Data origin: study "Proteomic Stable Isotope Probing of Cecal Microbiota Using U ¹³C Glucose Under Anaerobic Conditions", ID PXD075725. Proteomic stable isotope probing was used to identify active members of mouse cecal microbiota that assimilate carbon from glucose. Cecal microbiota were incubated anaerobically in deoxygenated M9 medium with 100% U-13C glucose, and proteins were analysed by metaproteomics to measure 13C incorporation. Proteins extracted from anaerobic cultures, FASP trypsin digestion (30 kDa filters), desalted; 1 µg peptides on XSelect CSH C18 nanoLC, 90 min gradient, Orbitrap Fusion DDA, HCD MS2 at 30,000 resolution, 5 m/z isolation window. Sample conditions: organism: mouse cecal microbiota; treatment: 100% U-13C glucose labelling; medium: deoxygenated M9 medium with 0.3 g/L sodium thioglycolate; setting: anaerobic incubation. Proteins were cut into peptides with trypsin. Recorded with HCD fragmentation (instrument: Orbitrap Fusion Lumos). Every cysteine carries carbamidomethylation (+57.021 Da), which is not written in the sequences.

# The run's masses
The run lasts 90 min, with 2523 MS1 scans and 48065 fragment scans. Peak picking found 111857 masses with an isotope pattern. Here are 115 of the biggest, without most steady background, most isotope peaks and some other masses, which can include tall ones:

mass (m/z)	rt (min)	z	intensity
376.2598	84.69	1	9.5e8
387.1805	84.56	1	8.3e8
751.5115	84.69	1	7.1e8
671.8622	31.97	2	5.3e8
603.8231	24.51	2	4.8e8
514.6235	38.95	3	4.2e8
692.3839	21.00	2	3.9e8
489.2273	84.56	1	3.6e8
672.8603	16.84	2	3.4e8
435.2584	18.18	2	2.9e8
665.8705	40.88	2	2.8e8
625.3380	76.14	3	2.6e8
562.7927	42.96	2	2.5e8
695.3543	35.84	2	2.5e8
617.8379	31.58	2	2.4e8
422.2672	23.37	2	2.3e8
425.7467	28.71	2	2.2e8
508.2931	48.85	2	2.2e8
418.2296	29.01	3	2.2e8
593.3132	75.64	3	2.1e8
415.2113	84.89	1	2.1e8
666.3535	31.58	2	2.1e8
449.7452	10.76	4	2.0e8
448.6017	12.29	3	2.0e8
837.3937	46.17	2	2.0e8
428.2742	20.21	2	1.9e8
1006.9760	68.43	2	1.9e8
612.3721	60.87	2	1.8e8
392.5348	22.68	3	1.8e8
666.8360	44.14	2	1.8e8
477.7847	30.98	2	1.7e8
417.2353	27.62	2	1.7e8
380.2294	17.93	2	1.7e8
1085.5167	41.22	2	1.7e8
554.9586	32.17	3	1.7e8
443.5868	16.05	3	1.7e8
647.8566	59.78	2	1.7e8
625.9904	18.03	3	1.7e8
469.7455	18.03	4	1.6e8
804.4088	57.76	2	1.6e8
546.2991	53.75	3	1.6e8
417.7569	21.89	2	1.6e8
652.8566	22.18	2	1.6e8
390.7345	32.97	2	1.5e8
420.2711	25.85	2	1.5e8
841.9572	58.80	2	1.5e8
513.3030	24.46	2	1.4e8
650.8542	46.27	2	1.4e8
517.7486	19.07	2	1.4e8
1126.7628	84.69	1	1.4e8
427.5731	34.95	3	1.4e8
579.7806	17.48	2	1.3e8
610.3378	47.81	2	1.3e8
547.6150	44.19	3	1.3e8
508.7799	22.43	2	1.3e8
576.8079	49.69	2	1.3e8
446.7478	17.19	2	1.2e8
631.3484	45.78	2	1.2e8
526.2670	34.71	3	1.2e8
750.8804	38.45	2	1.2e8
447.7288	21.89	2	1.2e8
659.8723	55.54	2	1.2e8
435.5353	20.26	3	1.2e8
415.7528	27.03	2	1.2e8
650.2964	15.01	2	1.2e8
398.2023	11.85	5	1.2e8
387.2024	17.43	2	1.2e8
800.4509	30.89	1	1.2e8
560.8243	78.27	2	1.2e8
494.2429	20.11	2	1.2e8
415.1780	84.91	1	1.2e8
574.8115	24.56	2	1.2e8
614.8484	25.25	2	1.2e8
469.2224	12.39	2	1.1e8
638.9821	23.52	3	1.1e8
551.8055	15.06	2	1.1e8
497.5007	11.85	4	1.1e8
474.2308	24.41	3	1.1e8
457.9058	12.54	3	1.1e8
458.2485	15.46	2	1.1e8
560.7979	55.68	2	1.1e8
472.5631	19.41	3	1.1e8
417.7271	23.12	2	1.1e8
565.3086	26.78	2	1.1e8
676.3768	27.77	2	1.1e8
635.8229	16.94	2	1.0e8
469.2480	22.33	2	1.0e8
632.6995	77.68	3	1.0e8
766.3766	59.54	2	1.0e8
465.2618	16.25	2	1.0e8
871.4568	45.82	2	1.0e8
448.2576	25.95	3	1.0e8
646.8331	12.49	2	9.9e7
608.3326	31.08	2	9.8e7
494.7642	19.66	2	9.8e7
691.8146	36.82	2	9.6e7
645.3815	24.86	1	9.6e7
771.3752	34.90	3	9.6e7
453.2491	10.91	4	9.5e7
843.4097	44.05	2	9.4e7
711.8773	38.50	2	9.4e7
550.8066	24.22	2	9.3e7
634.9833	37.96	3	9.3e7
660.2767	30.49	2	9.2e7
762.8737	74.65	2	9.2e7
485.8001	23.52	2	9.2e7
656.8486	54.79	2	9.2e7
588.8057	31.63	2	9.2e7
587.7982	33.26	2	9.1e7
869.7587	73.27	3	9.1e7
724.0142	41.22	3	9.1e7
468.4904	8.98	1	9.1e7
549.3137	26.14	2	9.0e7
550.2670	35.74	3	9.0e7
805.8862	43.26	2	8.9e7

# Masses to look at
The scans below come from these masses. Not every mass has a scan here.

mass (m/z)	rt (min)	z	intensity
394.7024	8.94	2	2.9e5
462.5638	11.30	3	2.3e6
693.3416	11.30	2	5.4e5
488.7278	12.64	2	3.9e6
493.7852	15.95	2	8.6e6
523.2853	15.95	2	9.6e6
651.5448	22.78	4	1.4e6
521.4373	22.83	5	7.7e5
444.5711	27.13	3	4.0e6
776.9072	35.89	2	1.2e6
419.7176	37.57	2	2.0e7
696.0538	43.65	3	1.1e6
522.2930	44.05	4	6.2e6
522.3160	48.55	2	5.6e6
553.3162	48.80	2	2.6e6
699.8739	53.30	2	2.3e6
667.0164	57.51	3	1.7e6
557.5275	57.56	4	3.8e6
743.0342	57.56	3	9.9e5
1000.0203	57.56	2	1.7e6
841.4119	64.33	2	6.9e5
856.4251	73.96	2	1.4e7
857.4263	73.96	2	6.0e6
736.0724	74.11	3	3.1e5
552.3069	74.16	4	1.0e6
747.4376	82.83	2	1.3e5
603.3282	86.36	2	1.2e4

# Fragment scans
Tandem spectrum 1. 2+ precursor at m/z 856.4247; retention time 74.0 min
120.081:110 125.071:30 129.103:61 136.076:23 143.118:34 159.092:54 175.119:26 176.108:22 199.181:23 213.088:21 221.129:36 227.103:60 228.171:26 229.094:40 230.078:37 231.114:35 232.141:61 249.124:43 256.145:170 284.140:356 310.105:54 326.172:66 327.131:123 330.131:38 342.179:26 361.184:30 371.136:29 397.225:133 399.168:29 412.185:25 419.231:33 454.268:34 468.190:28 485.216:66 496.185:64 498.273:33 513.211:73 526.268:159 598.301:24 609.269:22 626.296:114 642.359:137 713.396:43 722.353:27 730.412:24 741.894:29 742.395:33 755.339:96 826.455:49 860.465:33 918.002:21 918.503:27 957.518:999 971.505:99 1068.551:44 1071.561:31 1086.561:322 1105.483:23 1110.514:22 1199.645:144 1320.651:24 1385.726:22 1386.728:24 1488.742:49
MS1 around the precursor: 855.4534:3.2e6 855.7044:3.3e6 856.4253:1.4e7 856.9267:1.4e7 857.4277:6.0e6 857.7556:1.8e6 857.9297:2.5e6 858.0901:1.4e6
Leading candidate: NDPWLEPFAPAIEGR (prob. 99%)
Ions assigned: 120.08: imm(F), 159.09: imm(W), 175.12: y1, 213.09: internal DP, 227.10: internal EP, 230.08: b2, 232.14: y2, 256.15: internal PW-CO, 284.14: internal PW, 310.11: b3-NH3, 327.13: b3, 361.18: y3, 397.23: internal PWL, 399.17: internal DPW, 485.22: a4, 496.19: b4-NH3, 513.21: b4, 526.27: internal PWLE, 598.30: a5, 609.27: b5-NH3, 626.30: b5, 642.36: y6, 713.40: y7, 741.89: y13++, 742.40: y13++ iso1, 755.34: b6, 860.47: y8, 957.52: y9, 1068.55: y10-H2O, 1086.56: y10, 1199.65: y11, 1385.73: y12, 1386.73: y12 iso1

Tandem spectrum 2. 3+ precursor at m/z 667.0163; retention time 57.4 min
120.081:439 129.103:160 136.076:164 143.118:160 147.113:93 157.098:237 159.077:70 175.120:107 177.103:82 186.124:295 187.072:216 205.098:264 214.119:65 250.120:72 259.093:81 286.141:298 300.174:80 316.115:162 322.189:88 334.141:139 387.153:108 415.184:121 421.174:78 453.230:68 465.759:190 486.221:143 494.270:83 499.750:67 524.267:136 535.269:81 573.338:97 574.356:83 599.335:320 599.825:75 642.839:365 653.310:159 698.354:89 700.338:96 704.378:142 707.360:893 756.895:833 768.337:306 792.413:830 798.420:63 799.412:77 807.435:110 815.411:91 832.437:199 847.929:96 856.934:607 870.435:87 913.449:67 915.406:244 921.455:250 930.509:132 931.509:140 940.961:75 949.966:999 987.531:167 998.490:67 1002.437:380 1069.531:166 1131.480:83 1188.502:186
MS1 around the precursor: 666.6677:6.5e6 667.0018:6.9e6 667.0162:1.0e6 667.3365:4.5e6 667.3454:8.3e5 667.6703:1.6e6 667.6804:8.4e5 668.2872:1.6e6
Leading candidate: NVPCTVIEVGPCVVTQVK (prob. 90%)
Ions assigned: 129.10: y1-H2O, 147.11: y1, 186.12: a2, 214.12: b2, 465.76: y8++, 494.27: y9++, 574.36: y5, 653.31: b6-H2O, 913.45: b8, 930.51: y8, 931.51: y8 iso1, 987.53: y9, 1069.53: b10
Likely interfering peptide: VGEEAVESAIEAVDGNRPR, charge 3, m/z 666.67; its peaks: 157.10: b2, 175.12: y1, 286.14: b3, 415.18: b4, 486.22: b5, 599.34: y5

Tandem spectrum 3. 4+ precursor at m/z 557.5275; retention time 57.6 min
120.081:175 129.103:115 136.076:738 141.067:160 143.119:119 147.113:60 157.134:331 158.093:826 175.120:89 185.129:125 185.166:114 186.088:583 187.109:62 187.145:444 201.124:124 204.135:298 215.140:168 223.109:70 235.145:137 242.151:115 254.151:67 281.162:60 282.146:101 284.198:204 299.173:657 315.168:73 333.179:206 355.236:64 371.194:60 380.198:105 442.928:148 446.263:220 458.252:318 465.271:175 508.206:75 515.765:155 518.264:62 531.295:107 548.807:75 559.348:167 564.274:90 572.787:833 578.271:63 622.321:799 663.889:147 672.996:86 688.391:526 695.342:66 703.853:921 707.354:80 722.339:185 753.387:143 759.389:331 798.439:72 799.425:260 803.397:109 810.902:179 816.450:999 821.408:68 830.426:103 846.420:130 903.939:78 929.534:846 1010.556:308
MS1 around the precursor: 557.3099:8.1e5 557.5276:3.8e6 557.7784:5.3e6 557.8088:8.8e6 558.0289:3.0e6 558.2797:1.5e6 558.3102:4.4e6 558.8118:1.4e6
Leading candidate: TLASYADVYVNDAFGTAHRR (prob. 99%)
Ions assigned: 120.08: imm(F), 136.08: imm(Y), 157.13: internal LA-CO, 158.09: y1-NH3, 175.12: y1, 185.13: internal LA, 187.15: a2, 215.14: b2, 458.25: y8++, 515.77: y9++, 518.26: b5-H2O, 564.27: y10-NH3++, 572.79: y10++, 622.32: y11++, 695.34: y12-NH3++, 703.85: y12++, 722.34: b7, 753.39: y13++, 803.40: b8-H2O, 810.90: y14++, 821.41: b8, 846.42: y15++

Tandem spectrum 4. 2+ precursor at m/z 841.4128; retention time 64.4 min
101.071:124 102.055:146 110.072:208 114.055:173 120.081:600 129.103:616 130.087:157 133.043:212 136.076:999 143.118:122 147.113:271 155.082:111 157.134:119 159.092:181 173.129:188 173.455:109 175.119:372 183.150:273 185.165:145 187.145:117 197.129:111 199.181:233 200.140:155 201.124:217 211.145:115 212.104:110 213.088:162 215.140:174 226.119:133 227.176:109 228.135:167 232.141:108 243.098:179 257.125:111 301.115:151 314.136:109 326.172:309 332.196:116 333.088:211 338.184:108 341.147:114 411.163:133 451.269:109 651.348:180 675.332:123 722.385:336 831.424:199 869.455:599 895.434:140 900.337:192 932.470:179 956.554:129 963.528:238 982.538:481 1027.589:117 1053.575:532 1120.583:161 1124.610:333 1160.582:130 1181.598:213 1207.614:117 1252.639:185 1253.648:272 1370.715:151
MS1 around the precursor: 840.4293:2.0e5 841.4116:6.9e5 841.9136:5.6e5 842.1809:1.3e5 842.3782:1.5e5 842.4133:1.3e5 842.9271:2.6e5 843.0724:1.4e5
Leading candidate: AGAGGDEAALFAAEIYR (prob. 99%)
Ions assigned: 101.07: a2, 102.06: imm(E), 120.08: imm(F), 136.08: imm(Y), 175.12: y1, 257.13: b4, 301.12: internal AGGD, 332.20: internal ALF, 338.18: y2, 411.16: b6-H2O, 451.27: y3, 651.35: y5, 722.39: y6, 869.46: y7, 982.54: y8, 1053.58: y9, 1124.61: y10, 1253.65: y11

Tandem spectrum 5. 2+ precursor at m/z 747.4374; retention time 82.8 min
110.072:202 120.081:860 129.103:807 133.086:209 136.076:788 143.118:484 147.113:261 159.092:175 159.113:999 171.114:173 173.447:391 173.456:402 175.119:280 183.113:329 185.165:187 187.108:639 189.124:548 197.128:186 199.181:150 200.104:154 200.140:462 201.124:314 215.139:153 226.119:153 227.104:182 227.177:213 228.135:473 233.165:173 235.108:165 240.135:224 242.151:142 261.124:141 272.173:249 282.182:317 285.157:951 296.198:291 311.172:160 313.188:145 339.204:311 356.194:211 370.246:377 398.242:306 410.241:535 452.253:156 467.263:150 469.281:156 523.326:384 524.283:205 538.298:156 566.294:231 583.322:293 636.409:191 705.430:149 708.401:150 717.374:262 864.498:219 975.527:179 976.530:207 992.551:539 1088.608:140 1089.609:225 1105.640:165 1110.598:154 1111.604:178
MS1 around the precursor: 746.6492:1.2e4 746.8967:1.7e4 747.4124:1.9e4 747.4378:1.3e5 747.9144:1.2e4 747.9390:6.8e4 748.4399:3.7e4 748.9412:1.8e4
Leading candidate: GLNIANPLAQILSVA (prob. 99%)
Ions assigned: 143.12: a2, 171.11: b2, 189.12: y2, 282.18: internal PLA, 285.16: b3, 313.19: internal LAQ, 370.25: a4, 398.24: b4, 410.24: internal PLAQ, 452.25: b5-NH3, 469.28: b5, 523.33: internal PLAQI, 566.29: b6-NH3, 583.32: b6, 636.41: internal PLAQIL, 864.50: b9, 975.53: b10-NH3, 976.53: b10-NH3 iso1, 992.55: b10, 1088.61: b11-NH3, 1105.64: b11

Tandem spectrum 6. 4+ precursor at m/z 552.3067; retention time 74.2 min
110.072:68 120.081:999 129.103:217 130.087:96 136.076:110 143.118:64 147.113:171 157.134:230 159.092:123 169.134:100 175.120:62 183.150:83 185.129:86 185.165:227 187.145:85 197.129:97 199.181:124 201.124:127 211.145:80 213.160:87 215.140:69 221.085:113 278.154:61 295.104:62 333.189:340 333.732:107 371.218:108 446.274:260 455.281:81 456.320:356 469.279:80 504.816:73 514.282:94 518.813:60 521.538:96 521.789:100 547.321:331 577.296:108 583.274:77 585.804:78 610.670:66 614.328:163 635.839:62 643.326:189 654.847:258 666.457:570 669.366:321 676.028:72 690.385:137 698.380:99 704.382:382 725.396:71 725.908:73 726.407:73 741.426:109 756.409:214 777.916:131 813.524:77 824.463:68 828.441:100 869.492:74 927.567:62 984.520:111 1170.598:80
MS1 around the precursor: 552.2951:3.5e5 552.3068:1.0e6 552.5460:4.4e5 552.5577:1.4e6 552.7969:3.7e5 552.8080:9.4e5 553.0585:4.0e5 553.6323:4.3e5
Leading candidate: IVDRKEPVVWDILEHVMK (prob. 99%)
Ions assigned: 110.07: imm(H), 129.10: y1-H2O, 130.09: y1-NH3, 147.11: y1, 159.09: imm(W), 185.17: a2, 213.16: b2, 278.15: y2, 371.22: b6++, 469.28: b8++, 514.28: y4, 518.81: b9++, 577.30: y9-NH3++, 585.80: y9++, 610.67: b15+++, 643.33: y5, 669.37: b11++, 698.38: y17+++, 725.91: b12++, 726.41: b12++ iso1, 741.43: b6, 756.41: y6, 869.49: y7, 984.52: y8, 1170.60: y9

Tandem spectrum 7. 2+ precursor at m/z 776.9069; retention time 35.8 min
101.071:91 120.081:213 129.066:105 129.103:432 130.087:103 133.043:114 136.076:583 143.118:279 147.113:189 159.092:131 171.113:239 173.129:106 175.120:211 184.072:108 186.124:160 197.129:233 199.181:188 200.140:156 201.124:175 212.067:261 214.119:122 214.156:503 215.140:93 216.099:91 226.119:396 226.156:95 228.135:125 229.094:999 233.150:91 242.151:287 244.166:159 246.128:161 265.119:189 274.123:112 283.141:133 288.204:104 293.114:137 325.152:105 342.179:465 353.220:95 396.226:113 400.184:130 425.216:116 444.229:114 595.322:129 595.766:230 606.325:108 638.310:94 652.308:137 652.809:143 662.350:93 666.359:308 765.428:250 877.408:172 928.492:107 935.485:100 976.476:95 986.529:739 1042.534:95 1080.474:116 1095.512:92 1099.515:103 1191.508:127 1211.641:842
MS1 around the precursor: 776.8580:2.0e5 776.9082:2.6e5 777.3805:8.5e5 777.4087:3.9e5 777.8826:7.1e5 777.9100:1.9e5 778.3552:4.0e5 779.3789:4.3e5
Leading candidate: NNLPQPNIITESGR (prob. 90%)
Ions assigned: 101.07: imm(Q), 175.12: y1, 212.07: b2-NH3, 229.09: b2, 325.15: b3-NH3, 342.18: b3, 606.33: y11++, 662.35: y6, 986.53: y9, 1211.64: y11
Likely interfering peptide: YETNNYVAGISYR, charge 2, m/z 775.37; its peaks: 293.11: b2, 425.22: y3, 595.32: y5, 666.36: y6, 765.43: y7, 928.49: y8, 1042.53: y9

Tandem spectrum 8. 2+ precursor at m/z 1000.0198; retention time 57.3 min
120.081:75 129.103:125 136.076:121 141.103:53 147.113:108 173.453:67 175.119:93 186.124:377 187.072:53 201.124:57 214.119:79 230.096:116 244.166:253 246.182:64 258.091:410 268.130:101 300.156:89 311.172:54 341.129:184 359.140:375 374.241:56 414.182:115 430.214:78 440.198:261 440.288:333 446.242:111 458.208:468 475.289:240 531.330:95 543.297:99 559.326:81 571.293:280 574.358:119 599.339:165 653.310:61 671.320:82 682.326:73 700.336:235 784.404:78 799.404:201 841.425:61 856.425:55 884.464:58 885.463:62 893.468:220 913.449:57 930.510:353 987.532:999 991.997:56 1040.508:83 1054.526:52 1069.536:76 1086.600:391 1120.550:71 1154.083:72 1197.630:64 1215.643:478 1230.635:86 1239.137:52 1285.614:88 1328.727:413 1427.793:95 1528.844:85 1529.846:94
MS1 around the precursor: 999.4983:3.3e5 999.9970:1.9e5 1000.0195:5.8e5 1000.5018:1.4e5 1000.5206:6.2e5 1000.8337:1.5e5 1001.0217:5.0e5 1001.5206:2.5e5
Same neutral mass as scan 2, in a different charge state and at about the same time. The peaks in common include that scan's b2, b8, b10, y1, y5, y8 and y9.
Leading candidate: NVPCTVIEVGPCVVTQVK (prob. 99%)
Ions assigned: 129.10: y1-H2O, 147.11: y1, 186.12: a2, 201.12: internal TV, 214.12: b2, 230.10: internal PC-CO, 246.18: y2, 258.09: internal PC, 311.17: b3, 341.13: internal PCT-H2O, 359.14: internal PCT, 374.24: y3, 414.18: internal VGPC, 458.21: internal VPCT, 475.29: y4, 571.29: internal PCTVI, 574.36: y5, 653.31: b6-H2O, 671.32: b6, 700.34: internal PCTVIE, 784.40: b7, 884.46: y16-H2O++, 893.47: y16++, 913.45: b8, 930.51: y8, 987.53: y9, 1069.54: b10, 1086.60: y10, 1197.63: y11-H2O, 1215.64: y11, 1328.73: y12, 1427.79: y13, 1528.84: y14, 1529.85: y14 iso1

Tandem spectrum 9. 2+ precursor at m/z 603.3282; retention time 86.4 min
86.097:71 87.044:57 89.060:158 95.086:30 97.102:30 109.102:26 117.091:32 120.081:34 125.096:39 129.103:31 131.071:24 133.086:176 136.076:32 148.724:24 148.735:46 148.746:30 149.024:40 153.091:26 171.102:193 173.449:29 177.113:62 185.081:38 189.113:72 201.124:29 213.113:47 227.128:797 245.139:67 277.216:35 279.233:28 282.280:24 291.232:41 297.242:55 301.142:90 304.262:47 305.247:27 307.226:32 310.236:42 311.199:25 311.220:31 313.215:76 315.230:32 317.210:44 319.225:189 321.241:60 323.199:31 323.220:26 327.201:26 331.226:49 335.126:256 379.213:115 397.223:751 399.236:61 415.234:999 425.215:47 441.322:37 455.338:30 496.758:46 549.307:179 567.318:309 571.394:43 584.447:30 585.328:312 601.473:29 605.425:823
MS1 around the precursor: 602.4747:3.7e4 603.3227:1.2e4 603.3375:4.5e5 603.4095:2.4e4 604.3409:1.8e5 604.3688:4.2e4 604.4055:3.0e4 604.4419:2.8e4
Leading candidate: no reliable match

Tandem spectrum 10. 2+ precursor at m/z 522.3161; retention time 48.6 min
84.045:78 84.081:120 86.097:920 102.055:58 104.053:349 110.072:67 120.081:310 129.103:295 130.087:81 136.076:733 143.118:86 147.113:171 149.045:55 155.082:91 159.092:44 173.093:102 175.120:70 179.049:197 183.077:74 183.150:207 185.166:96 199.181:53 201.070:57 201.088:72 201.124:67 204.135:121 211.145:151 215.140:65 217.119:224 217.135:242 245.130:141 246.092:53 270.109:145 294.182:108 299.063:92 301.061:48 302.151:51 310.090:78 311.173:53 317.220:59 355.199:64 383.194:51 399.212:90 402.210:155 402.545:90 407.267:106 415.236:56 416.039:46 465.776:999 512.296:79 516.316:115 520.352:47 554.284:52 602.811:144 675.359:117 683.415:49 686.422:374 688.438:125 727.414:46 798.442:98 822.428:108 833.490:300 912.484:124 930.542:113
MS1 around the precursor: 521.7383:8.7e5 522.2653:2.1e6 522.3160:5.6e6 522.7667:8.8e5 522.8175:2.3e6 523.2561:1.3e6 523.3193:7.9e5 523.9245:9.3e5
Leading candidate: IPFGIAQIGK (prob. 99%)
Ions assigned: 84.05: imm(Q-NH3), 84.08: imm(K-NH3), 86.10: imm(L/I), 120.08: imm(F), 129.10: y1-H2O, 130.09: y1-NH3, 147.11: y1, 183.15: a2, 204.14: y2, 211.15: b2, 217.14: internal PF-CO, 245.13: internal PF, 302.15: internal PFG, 317.22: y3, 415.24: b4, 465.78: y9++, 516.32: y5, 686.42: y7, 727.41: b7, 833.49: y8, 930.54: y9
Likely interfering peptide: EAYPGDIFYLHSR, charge 3, m/z 523.26; its peaks: 175.12: y1, 201.09: b2, 399.21: y3, 512.30: y4, 675.36: y5, 822.43: y6

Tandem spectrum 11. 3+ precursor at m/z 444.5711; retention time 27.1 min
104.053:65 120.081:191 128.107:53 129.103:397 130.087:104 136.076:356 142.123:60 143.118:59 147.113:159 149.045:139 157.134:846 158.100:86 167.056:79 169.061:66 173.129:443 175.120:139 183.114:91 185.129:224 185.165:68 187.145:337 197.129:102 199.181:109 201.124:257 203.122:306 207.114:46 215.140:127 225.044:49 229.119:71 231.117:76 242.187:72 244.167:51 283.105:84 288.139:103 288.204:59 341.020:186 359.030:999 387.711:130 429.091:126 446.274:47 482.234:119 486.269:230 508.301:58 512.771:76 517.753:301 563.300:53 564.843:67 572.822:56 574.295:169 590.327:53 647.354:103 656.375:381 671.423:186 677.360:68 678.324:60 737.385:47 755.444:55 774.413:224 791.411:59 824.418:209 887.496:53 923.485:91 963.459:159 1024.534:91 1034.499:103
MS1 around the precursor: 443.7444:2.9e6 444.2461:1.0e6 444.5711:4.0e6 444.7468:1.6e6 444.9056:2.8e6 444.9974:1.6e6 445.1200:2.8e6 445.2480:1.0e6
Leading candidate: AIIAGDIDRMEK (prob. 99%)
Ions assigned: 104.05: imm(M), 129.10: y1-H2O, 130.09: y1-NH3, 147.11: y1, 157.13: a2, 185.13: b2, 482.23: y8++, 517.75: y9++, 563.30: y4, 574.30: y10++, 678.32: y5, 791.41: y6, 963.46: y8, 1034.50: y9

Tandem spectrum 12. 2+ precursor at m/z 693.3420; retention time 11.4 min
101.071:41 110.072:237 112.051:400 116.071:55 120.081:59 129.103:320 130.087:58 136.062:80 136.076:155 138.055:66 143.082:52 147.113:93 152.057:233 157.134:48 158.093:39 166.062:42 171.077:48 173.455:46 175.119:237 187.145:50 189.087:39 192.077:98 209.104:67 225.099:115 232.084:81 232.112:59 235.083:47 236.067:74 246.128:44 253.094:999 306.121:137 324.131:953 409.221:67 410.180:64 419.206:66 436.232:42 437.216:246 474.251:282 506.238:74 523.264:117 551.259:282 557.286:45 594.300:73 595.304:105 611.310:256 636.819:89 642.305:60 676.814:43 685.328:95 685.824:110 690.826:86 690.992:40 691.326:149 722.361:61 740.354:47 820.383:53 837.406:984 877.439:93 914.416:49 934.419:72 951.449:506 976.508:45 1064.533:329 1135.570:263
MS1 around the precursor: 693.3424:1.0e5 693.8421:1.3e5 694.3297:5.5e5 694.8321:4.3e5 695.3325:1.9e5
Leading candidate: NSAHVTDITNASR (prob. 90%)
Ions assigned: 110.07: imm(H), 158.09: y1-NH3, 175.12: y1, 410.18: b4, 557.29: y10++, 877.44: y8, 976.51: y9
Likely interfering peptide: DHALNPEHPAMR, charge 2, m/z 694.33; its peaks: 253.09: b2, 324.13: b3, 437.22: b4, 474.25: y4, 551.26: b5, 611.31: y5, 740.35: y6, 837.41: y7, 914.42: b8, 951.45: y8, 1064.53: y9, 1135.57: y10

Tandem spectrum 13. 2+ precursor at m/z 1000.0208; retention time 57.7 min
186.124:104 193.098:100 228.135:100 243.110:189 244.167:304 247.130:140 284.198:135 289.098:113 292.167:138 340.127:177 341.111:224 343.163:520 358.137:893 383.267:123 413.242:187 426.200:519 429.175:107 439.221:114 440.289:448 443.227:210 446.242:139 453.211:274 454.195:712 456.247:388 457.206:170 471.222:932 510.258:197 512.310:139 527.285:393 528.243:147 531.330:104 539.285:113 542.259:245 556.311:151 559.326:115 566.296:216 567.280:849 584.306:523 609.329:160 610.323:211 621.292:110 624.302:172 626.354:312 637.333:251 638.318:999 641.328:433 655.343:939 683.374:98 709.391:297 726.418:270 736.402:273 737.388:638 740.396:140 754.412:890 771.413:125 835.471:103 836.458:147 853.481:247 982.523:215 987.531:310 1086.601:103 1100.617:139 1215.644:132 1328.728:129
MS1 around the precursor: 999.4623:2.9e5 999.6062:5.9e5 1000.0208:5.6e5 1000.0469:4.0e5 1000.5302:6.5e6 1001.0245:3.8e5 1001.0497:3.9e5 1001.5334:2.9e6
Same precursor as scan 8 and at about the same time. The peaks in common include that scan's y9, y10, y11 and y12.
Leading candidate: NVPCTVIEVGPCVVTQVK (prob. 60%)
Ions assigned: 186.12: a2, 987.53: y9, 1086.60: y10, 1215.64: y11, 1328.73: y12

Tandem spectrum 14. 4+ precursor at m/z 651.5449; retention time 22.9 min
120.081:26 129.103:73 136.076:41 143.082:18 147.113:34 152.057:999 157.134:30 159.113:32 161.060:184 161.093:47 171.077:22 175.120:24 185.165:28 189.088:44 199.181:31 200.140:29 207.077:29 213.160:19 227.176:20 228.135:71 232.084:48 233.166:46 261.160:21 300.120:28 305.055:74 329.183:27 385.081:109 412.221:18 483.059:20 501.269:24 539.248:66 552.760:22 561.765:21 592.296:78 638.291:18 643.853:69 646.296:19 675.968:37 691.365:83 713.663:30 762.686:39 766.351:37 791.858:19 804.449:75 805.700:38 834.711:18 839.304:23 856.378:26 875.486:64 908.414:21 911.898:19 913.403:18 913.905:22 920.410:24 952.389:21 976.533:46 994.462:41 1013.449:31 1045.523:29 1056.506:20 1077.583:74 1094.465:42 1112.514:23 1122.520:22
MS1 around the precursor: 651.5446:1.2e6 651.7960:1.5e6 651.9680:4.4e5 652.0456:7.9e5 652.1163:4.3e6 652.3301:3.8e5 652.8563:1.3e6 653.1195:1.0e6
Leading candidate: TSEFLWQEGHCAHATAEESEKR (prob. 90%)
Ions assigned: 120.08: imm(F), 161.09: a2, 171.08: b2-H2O, 175.12: y1, 189.09: b2, 300.12: b3-H2O, 675.97: y17+++, 713.66: y18+++, 762.69: y19+++, 791.86: y14++, 805.70: y20+++, 834.71: y21+++, 856.38: y15++, 911.90: y16-NH3++, 913.91: b16++, 920.41: y16++, 1013.45: y17++

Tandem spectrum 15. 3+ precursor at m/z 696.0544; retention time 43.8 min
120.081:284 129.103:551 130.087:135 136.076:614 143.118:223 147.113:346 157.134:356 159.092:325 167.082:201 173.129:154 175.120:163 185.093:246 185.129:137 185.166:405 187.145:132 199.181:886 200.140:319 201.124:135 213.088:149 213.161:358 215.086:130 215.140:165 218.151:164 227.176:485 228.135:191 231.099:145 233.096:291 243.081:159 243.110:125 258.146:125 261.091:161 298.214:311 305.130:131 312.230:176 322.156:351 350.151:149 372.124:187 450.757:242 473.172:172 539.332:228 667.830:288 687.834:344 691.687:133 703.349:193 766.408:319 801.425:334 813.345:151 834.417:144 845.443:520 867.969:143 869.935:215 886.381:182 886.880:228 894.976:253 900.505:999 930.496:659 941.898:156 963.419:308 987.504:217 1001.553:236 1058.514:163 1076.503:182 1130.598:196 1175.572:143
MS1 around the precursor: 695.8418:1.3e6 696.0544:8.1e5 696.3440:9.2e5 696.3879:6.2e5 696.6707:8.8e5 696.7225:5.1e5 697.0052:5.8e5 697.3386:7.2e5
Leading candidate: LLAVGTPAHLMEGKEPPGIR (prob. 90%)
Ions assigned: 175.12: y1, 199.18: a2, 227.18: b2, 228.14: internal AVG, 258.15: internal VGT, 298.21: b3, 539.33: y5, 766.41: y14++, 845.44: y16++, 894.98: y17++, 930.50: y18++

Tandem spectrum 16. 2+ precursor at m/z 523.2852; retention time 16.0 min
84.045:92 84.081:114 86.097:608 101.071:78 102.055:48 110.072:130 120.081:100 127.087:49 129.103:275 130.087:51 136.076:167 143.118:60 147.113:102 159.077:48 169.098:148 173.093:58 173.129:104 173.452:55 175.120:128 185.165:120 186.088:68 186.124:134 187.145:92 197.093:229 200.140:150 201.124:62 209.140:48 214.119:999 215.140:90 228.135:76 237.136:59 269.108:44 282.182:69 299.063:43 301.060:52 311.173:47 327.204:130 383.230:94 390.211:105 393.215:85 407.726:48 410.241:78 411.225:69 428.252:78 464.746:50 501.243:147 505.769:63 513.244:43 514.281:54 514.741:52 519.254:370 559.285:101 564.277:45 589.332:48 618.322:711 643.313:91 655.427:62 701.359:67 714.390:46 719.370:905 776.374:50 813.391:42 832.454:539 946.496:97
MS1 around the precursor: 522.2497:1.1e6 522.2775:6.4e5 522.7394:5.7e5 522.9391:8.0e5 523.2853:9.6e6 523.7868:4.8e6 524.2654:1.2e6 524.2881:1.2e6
Leading candidate: VNLTVENTR (prob. 99%)
Ions assigned: 84.05: imm(E-H2O), 86.10: imm(L/I), 102.06: imm(E), 173.13: internal TV-CO, 175.12: y1, 186.12: a2, 187.15: internal LT-CO, 197.09: b2-NH3, 200.14: internal NL-CO, 201.12: internal TV, 214.12: b2, 215.14: internal LT, 228.14: internal NL, 327.20: b3, 390.21: y3, 407.73: y7-H2O++, 410.24: b4-H2O, 411.23: b4-NH3, 428.25: b4, 464.75: y8-H2O++, 501.24: y4-H2O, 514.28: p-H2O++, 519.25: y4, 618.32: y5, 701.36: y6-H2O, 719.37: y6, 832.45: y7, 946.50: y8

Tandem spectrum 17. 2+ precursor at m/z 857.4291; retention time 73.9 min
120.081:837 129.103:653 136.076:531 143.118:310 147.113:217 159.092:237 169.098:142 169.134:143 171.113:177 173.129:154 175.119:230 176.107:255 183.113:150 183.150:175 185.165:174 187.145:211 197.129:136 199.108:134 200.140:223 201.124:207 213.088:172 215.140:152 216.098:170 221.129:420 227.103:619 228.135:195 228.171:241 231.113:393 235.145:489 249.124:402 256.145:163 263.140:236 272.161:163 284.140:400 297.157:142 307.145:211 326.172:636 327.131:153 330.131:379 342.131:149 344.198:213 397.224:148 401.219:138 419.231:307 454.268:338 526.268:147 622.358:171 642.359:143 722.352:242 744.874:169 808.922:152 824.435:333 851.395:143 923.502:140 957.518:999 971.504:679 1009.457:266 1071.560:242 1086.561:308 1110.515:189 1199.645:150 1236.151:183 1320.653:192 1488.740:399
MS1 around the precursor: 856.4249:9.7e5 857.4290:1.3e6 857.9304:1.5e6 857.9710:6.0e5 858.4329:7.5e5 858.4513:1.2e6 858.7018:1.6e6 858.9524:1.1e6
Leading candidate: NDPWLEPFAPAIEGR with an M+2 precursor (prob. 85%)
Ions assigned: 120.08: imm(F), 159.09: imm(W), 175.12: y1, 327.13: b3, 642.36: y6, 957.52: y9, 1086.56: y10, 1199.65: y11

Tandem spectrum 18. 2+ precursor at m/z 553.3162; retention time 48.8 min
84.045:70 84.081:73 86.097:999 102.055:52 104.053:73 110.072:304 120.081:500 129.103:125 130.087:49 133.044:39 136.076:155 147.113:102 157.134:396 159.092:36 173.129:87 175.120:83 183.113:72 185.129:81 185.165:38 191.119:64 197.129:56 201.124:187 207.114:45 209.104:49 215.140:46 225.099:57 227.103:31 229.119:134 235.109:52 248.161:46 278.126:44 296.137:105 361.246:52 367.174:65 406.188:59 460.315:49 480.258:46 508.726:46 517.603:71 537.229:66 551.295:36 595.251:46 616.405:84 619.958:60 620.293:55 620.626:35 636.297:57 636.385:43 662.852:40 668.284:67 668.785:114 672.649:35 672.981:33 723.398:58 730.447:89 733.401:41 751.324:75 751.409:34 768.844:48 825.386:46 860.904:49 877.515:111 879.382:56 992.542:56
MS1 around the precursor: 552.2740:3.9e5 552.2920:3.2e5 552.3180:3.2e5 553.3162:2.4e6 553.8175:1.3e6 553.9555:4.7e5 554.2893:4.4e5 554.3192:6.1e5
Leading candidate: LDFNGVVLTK (prob. 99%)
Ions assigned: 84.08: imm(K-NH3), 86.10: imm(L/I), 120.08: imm(F), 129.10: y1-H2O, 130.09: y1-NH3, 147.11: y1, 197.13: internal LT-H2O, 201.12: a2, 215.14: internal LT, 229.12: b2, 248.16: y2, 361.25: y3, 460.32: y4, 616.41: y6, 730.45: y7, 877.52: y8, 992.54: y9

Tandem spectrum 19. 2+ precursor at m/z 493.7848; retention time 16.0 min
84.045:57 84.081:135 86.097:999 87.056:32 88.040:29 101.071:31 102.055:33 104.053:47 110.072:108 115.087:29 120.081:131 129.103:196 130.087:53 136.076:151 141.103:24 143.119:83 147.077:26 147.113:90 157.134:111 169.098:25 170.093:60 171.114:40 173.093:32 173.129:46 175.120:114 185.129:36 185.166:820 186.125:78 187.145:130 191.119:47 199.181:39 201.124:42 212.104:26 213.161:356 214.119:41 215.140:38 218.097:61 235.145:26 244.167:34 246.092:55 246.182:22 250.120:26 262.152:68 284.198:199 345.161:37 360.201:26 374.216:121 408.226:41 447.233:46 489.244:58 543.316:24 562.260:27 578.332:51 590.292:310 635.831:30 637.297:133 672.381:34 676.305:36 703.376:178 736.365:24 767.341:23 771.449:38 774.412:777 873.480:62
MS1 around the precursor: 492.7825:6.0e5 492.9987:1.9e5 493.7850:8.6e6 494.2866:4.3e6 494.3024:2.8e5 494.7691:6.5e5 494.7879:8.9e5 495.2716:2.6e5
Leading candidate: IVAITDAQR (prob. 99%)
Ions assigned: 84.05: imm(Q-NH3), 86.10: imm(L/I), 88.04: imm(D), 101.07: imm(Q), 143.12: internal VA-CO, 157.13: internal AI-CO, 171.11: internal VA, 175.12: y1, 185.13: internal AI, 185.17: a2, 187.15: internal IT-CO, 213.16: b2, 215.14: internal IT, 284.20: b3, 374.22: y3, 489.24: y4, 590.29: y5, 703.38: y6, 774.41: y7, 873.48: y8

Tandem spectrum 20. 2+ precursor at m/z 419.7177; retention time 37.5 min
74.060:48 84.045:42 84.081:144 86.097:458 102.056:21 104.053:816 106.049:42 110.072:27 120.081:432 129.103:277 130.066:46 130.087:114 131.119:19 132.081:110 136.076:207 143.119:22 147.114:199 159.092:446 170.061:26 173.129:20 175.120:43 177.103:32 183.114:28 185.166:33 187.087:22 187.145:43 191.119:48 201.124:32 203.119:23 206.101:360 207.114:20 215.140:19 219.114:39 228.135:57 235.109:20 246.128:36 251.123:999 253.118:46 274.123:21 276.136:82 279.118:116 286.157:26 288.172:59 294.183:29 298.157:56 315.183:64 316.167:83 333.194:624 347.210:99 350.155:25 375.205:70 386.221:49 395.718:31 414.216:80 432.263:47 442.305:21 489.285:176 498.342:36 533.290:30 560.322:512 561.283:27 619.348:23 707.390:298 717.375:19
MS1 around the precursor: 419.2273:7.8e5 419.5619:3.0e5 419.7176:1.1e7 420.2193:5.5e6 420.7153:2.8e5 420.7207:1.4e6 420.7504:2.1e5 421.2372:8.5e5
Leading candidate: MFAGVWK (prob. 99%)
Ions assigned: 84.08: imm(K-NH3), 104.05: imm(M), 120.08: imm(F), 129.10: y1-H2O, 130.09: y1-NH3, 147.11: y1, 159.09: imm(W), 191.12: internal FA-CO, 219.11: internal FA, 228.14: internal AGV, 251.12: a2, 276.14: internal FAG, 279.12: b2, 286.16: internal VW, 315.18: y2-H2O, 316.17: y2-NH3, 333.19: y2, 350.16: b3, 375.21: internal FAGV, 414.22: internal AGVW, 432.26: y3, 489.29: y4, 560.32: y5, 707.39: y6

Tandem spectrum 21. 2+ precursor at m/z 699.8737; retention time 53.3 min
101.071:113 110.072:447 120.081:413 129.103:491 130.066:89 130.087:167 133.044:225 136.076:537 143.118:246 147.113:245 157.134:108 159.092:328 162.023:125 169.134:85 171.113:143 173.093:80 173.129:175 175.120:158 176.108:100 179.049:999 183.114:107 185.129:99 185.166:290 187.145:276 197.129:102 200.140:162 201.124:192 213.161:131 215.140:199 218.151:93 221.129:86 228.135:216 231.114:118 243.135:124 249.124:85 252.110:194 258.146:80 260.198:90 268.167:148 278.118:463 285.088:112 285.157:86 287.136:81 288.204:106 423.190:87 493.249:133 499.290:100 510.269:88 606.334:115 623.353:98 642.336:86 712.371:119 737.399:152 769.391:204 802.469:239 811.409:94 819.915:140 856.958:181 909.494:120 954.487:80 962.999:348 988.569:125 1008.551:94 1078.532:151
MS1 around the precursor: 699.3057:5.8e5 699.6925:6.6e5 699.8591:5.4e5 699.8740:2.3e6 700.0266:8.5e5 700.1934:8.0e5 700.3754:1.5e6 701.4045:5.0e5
Leading candidate: INNPALTGQVLVC (prob. 99%)
Ions assigned: 101.07: imm(Q), 133.04: imm(C(cam)), 179.05: y1, 200.14: a2, 228.14: b2, 278.12: y2, 285.16: internal GQV, 287.14: internal TGQ, 510.27: b5, 623.35: b6, 1008.55: b10

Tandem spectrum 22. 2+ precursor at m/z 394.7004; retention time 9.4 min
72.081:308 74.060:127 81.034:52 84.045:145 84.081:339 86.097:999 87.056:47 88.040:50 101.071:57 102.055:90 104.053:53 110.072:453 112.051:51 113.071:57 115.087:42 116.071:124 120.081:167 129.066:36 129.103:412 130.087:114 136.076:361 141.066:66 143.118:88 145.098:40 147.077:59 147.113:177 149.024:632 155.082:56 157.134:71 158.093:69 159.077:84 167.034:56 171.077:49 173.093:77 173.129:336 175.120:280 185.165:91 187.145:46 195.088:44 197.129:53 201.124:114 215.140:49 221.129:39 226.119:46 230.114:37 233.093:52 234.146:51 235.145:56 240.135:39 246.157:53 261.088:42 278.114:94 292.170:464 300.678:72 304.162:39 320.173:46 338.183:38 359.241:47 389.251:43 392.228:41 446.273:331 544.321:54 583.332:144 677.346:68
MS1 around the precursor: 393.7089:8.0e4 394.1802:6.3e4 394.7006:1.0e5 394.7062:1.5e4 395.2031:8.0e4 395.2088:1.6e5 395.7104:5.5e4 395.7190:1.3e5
Leading candidate: none found

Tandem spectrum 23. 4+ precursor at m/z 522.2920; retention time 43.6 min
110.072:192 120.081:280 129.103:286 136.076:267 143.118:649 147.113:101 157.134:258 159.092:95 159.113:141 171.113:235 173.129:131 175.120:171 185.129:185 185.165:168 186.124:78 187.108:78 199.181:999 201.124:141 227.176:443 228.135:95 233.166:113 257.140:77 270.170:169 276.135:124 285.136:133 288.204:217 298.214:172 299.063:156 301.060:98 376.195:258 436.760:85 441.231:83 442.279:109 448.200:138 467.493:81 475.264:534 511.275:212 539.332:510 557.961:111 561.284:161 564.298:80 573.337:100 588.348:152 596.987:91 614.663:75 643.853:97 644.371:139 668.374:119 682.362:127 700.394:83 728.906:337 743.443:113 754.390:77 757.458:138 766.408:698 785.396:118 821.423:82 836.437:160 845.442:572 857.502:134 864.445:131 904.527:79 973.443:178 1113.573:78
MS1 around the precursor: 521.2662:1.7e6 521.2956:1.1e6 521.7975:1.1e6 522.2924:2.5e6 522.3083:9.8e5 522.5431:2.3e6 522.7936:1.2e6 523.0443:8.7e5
Same neutral mass as scan 15, in a different charge state and at about the same time. The peaks in common include that scan's b2, b3, y1, y5, y14++ and y16++.
Leading candidate: LLAVGTPAHLMEGKEPPGIR (prob. 99%)
Ions assigned: 110.07: imm(H), 143.12: internal AV-CO, 157.13: internal LA-CO, 171.11: internal AV, 175.12: y1, 185.13: internal LA, 186.12: internal GK, 199.18: a2, 227.18: b2, 228.14: internal AVG, 270.17: y5++, 288.20: y2, 298.21: b3, 442.28: y4, 511.28: y14+++, 539.33: y5, 596.99: y17+++, 668.37: y6, 682.36: y12++, 766.41: y14++, 836.44: y16-H2O++, 845.44: y16++, 1113.57: y10

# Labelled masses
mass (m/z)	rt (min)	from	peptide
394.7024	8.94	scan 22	unlabelled
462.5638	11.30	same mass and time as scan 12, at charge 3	NSAHVTDITNASR
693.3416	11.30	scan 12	NSAHVTDITNASR
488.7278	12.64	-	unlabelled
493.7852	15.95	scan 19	IVAITDAQR
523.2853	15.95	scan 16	VNLTVENTR
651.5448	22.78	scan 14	TSEFLWQEGHCAHATAEESEKR
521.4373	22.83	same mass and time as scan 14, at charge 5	TSEFLWQEGHCAHATAEESEKR
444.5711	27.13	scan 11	AIIAGDIDRMEK
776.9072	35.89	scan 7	NNLPQPNIITESGR
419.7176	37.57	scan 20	MFAGVWK
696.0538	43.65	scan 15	LLAVGTPAHLMEGKEPPGIR
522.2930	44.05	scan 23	LLAVGTPAHLMEGKEPPGIR
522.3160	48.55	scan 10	IPFGIAQIGK
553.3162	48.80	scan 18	LDFNGVVLTK
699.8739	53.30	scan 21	INNPALTGQVLVC
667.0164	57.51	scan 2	NVPCTVIEVGPCVVTQVK
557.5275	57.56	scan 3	TLASYADVYVNDAFGTAHRR
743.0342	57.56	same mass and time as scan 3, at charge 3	TLASYADVYVNDAFGTAHRR
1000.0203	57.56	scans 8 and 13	NVPCTVIEVGPCVVTQVK
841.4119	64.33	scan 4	AGAGGDEAALFAAEIYR
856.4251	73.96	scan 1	NDPWLEPFAPAIEGR
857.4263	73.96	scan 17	NDPWLEPFAPAIEGR with an M+2 precursor
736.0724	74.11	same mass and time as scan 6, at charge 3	IVDRKEPVVWDILEHVMK
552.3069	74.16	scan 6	IVDRKEPVVWDILEHVMK
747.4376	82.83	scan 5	GLNIANPLAQILSVA
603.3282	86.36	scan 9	unlabelled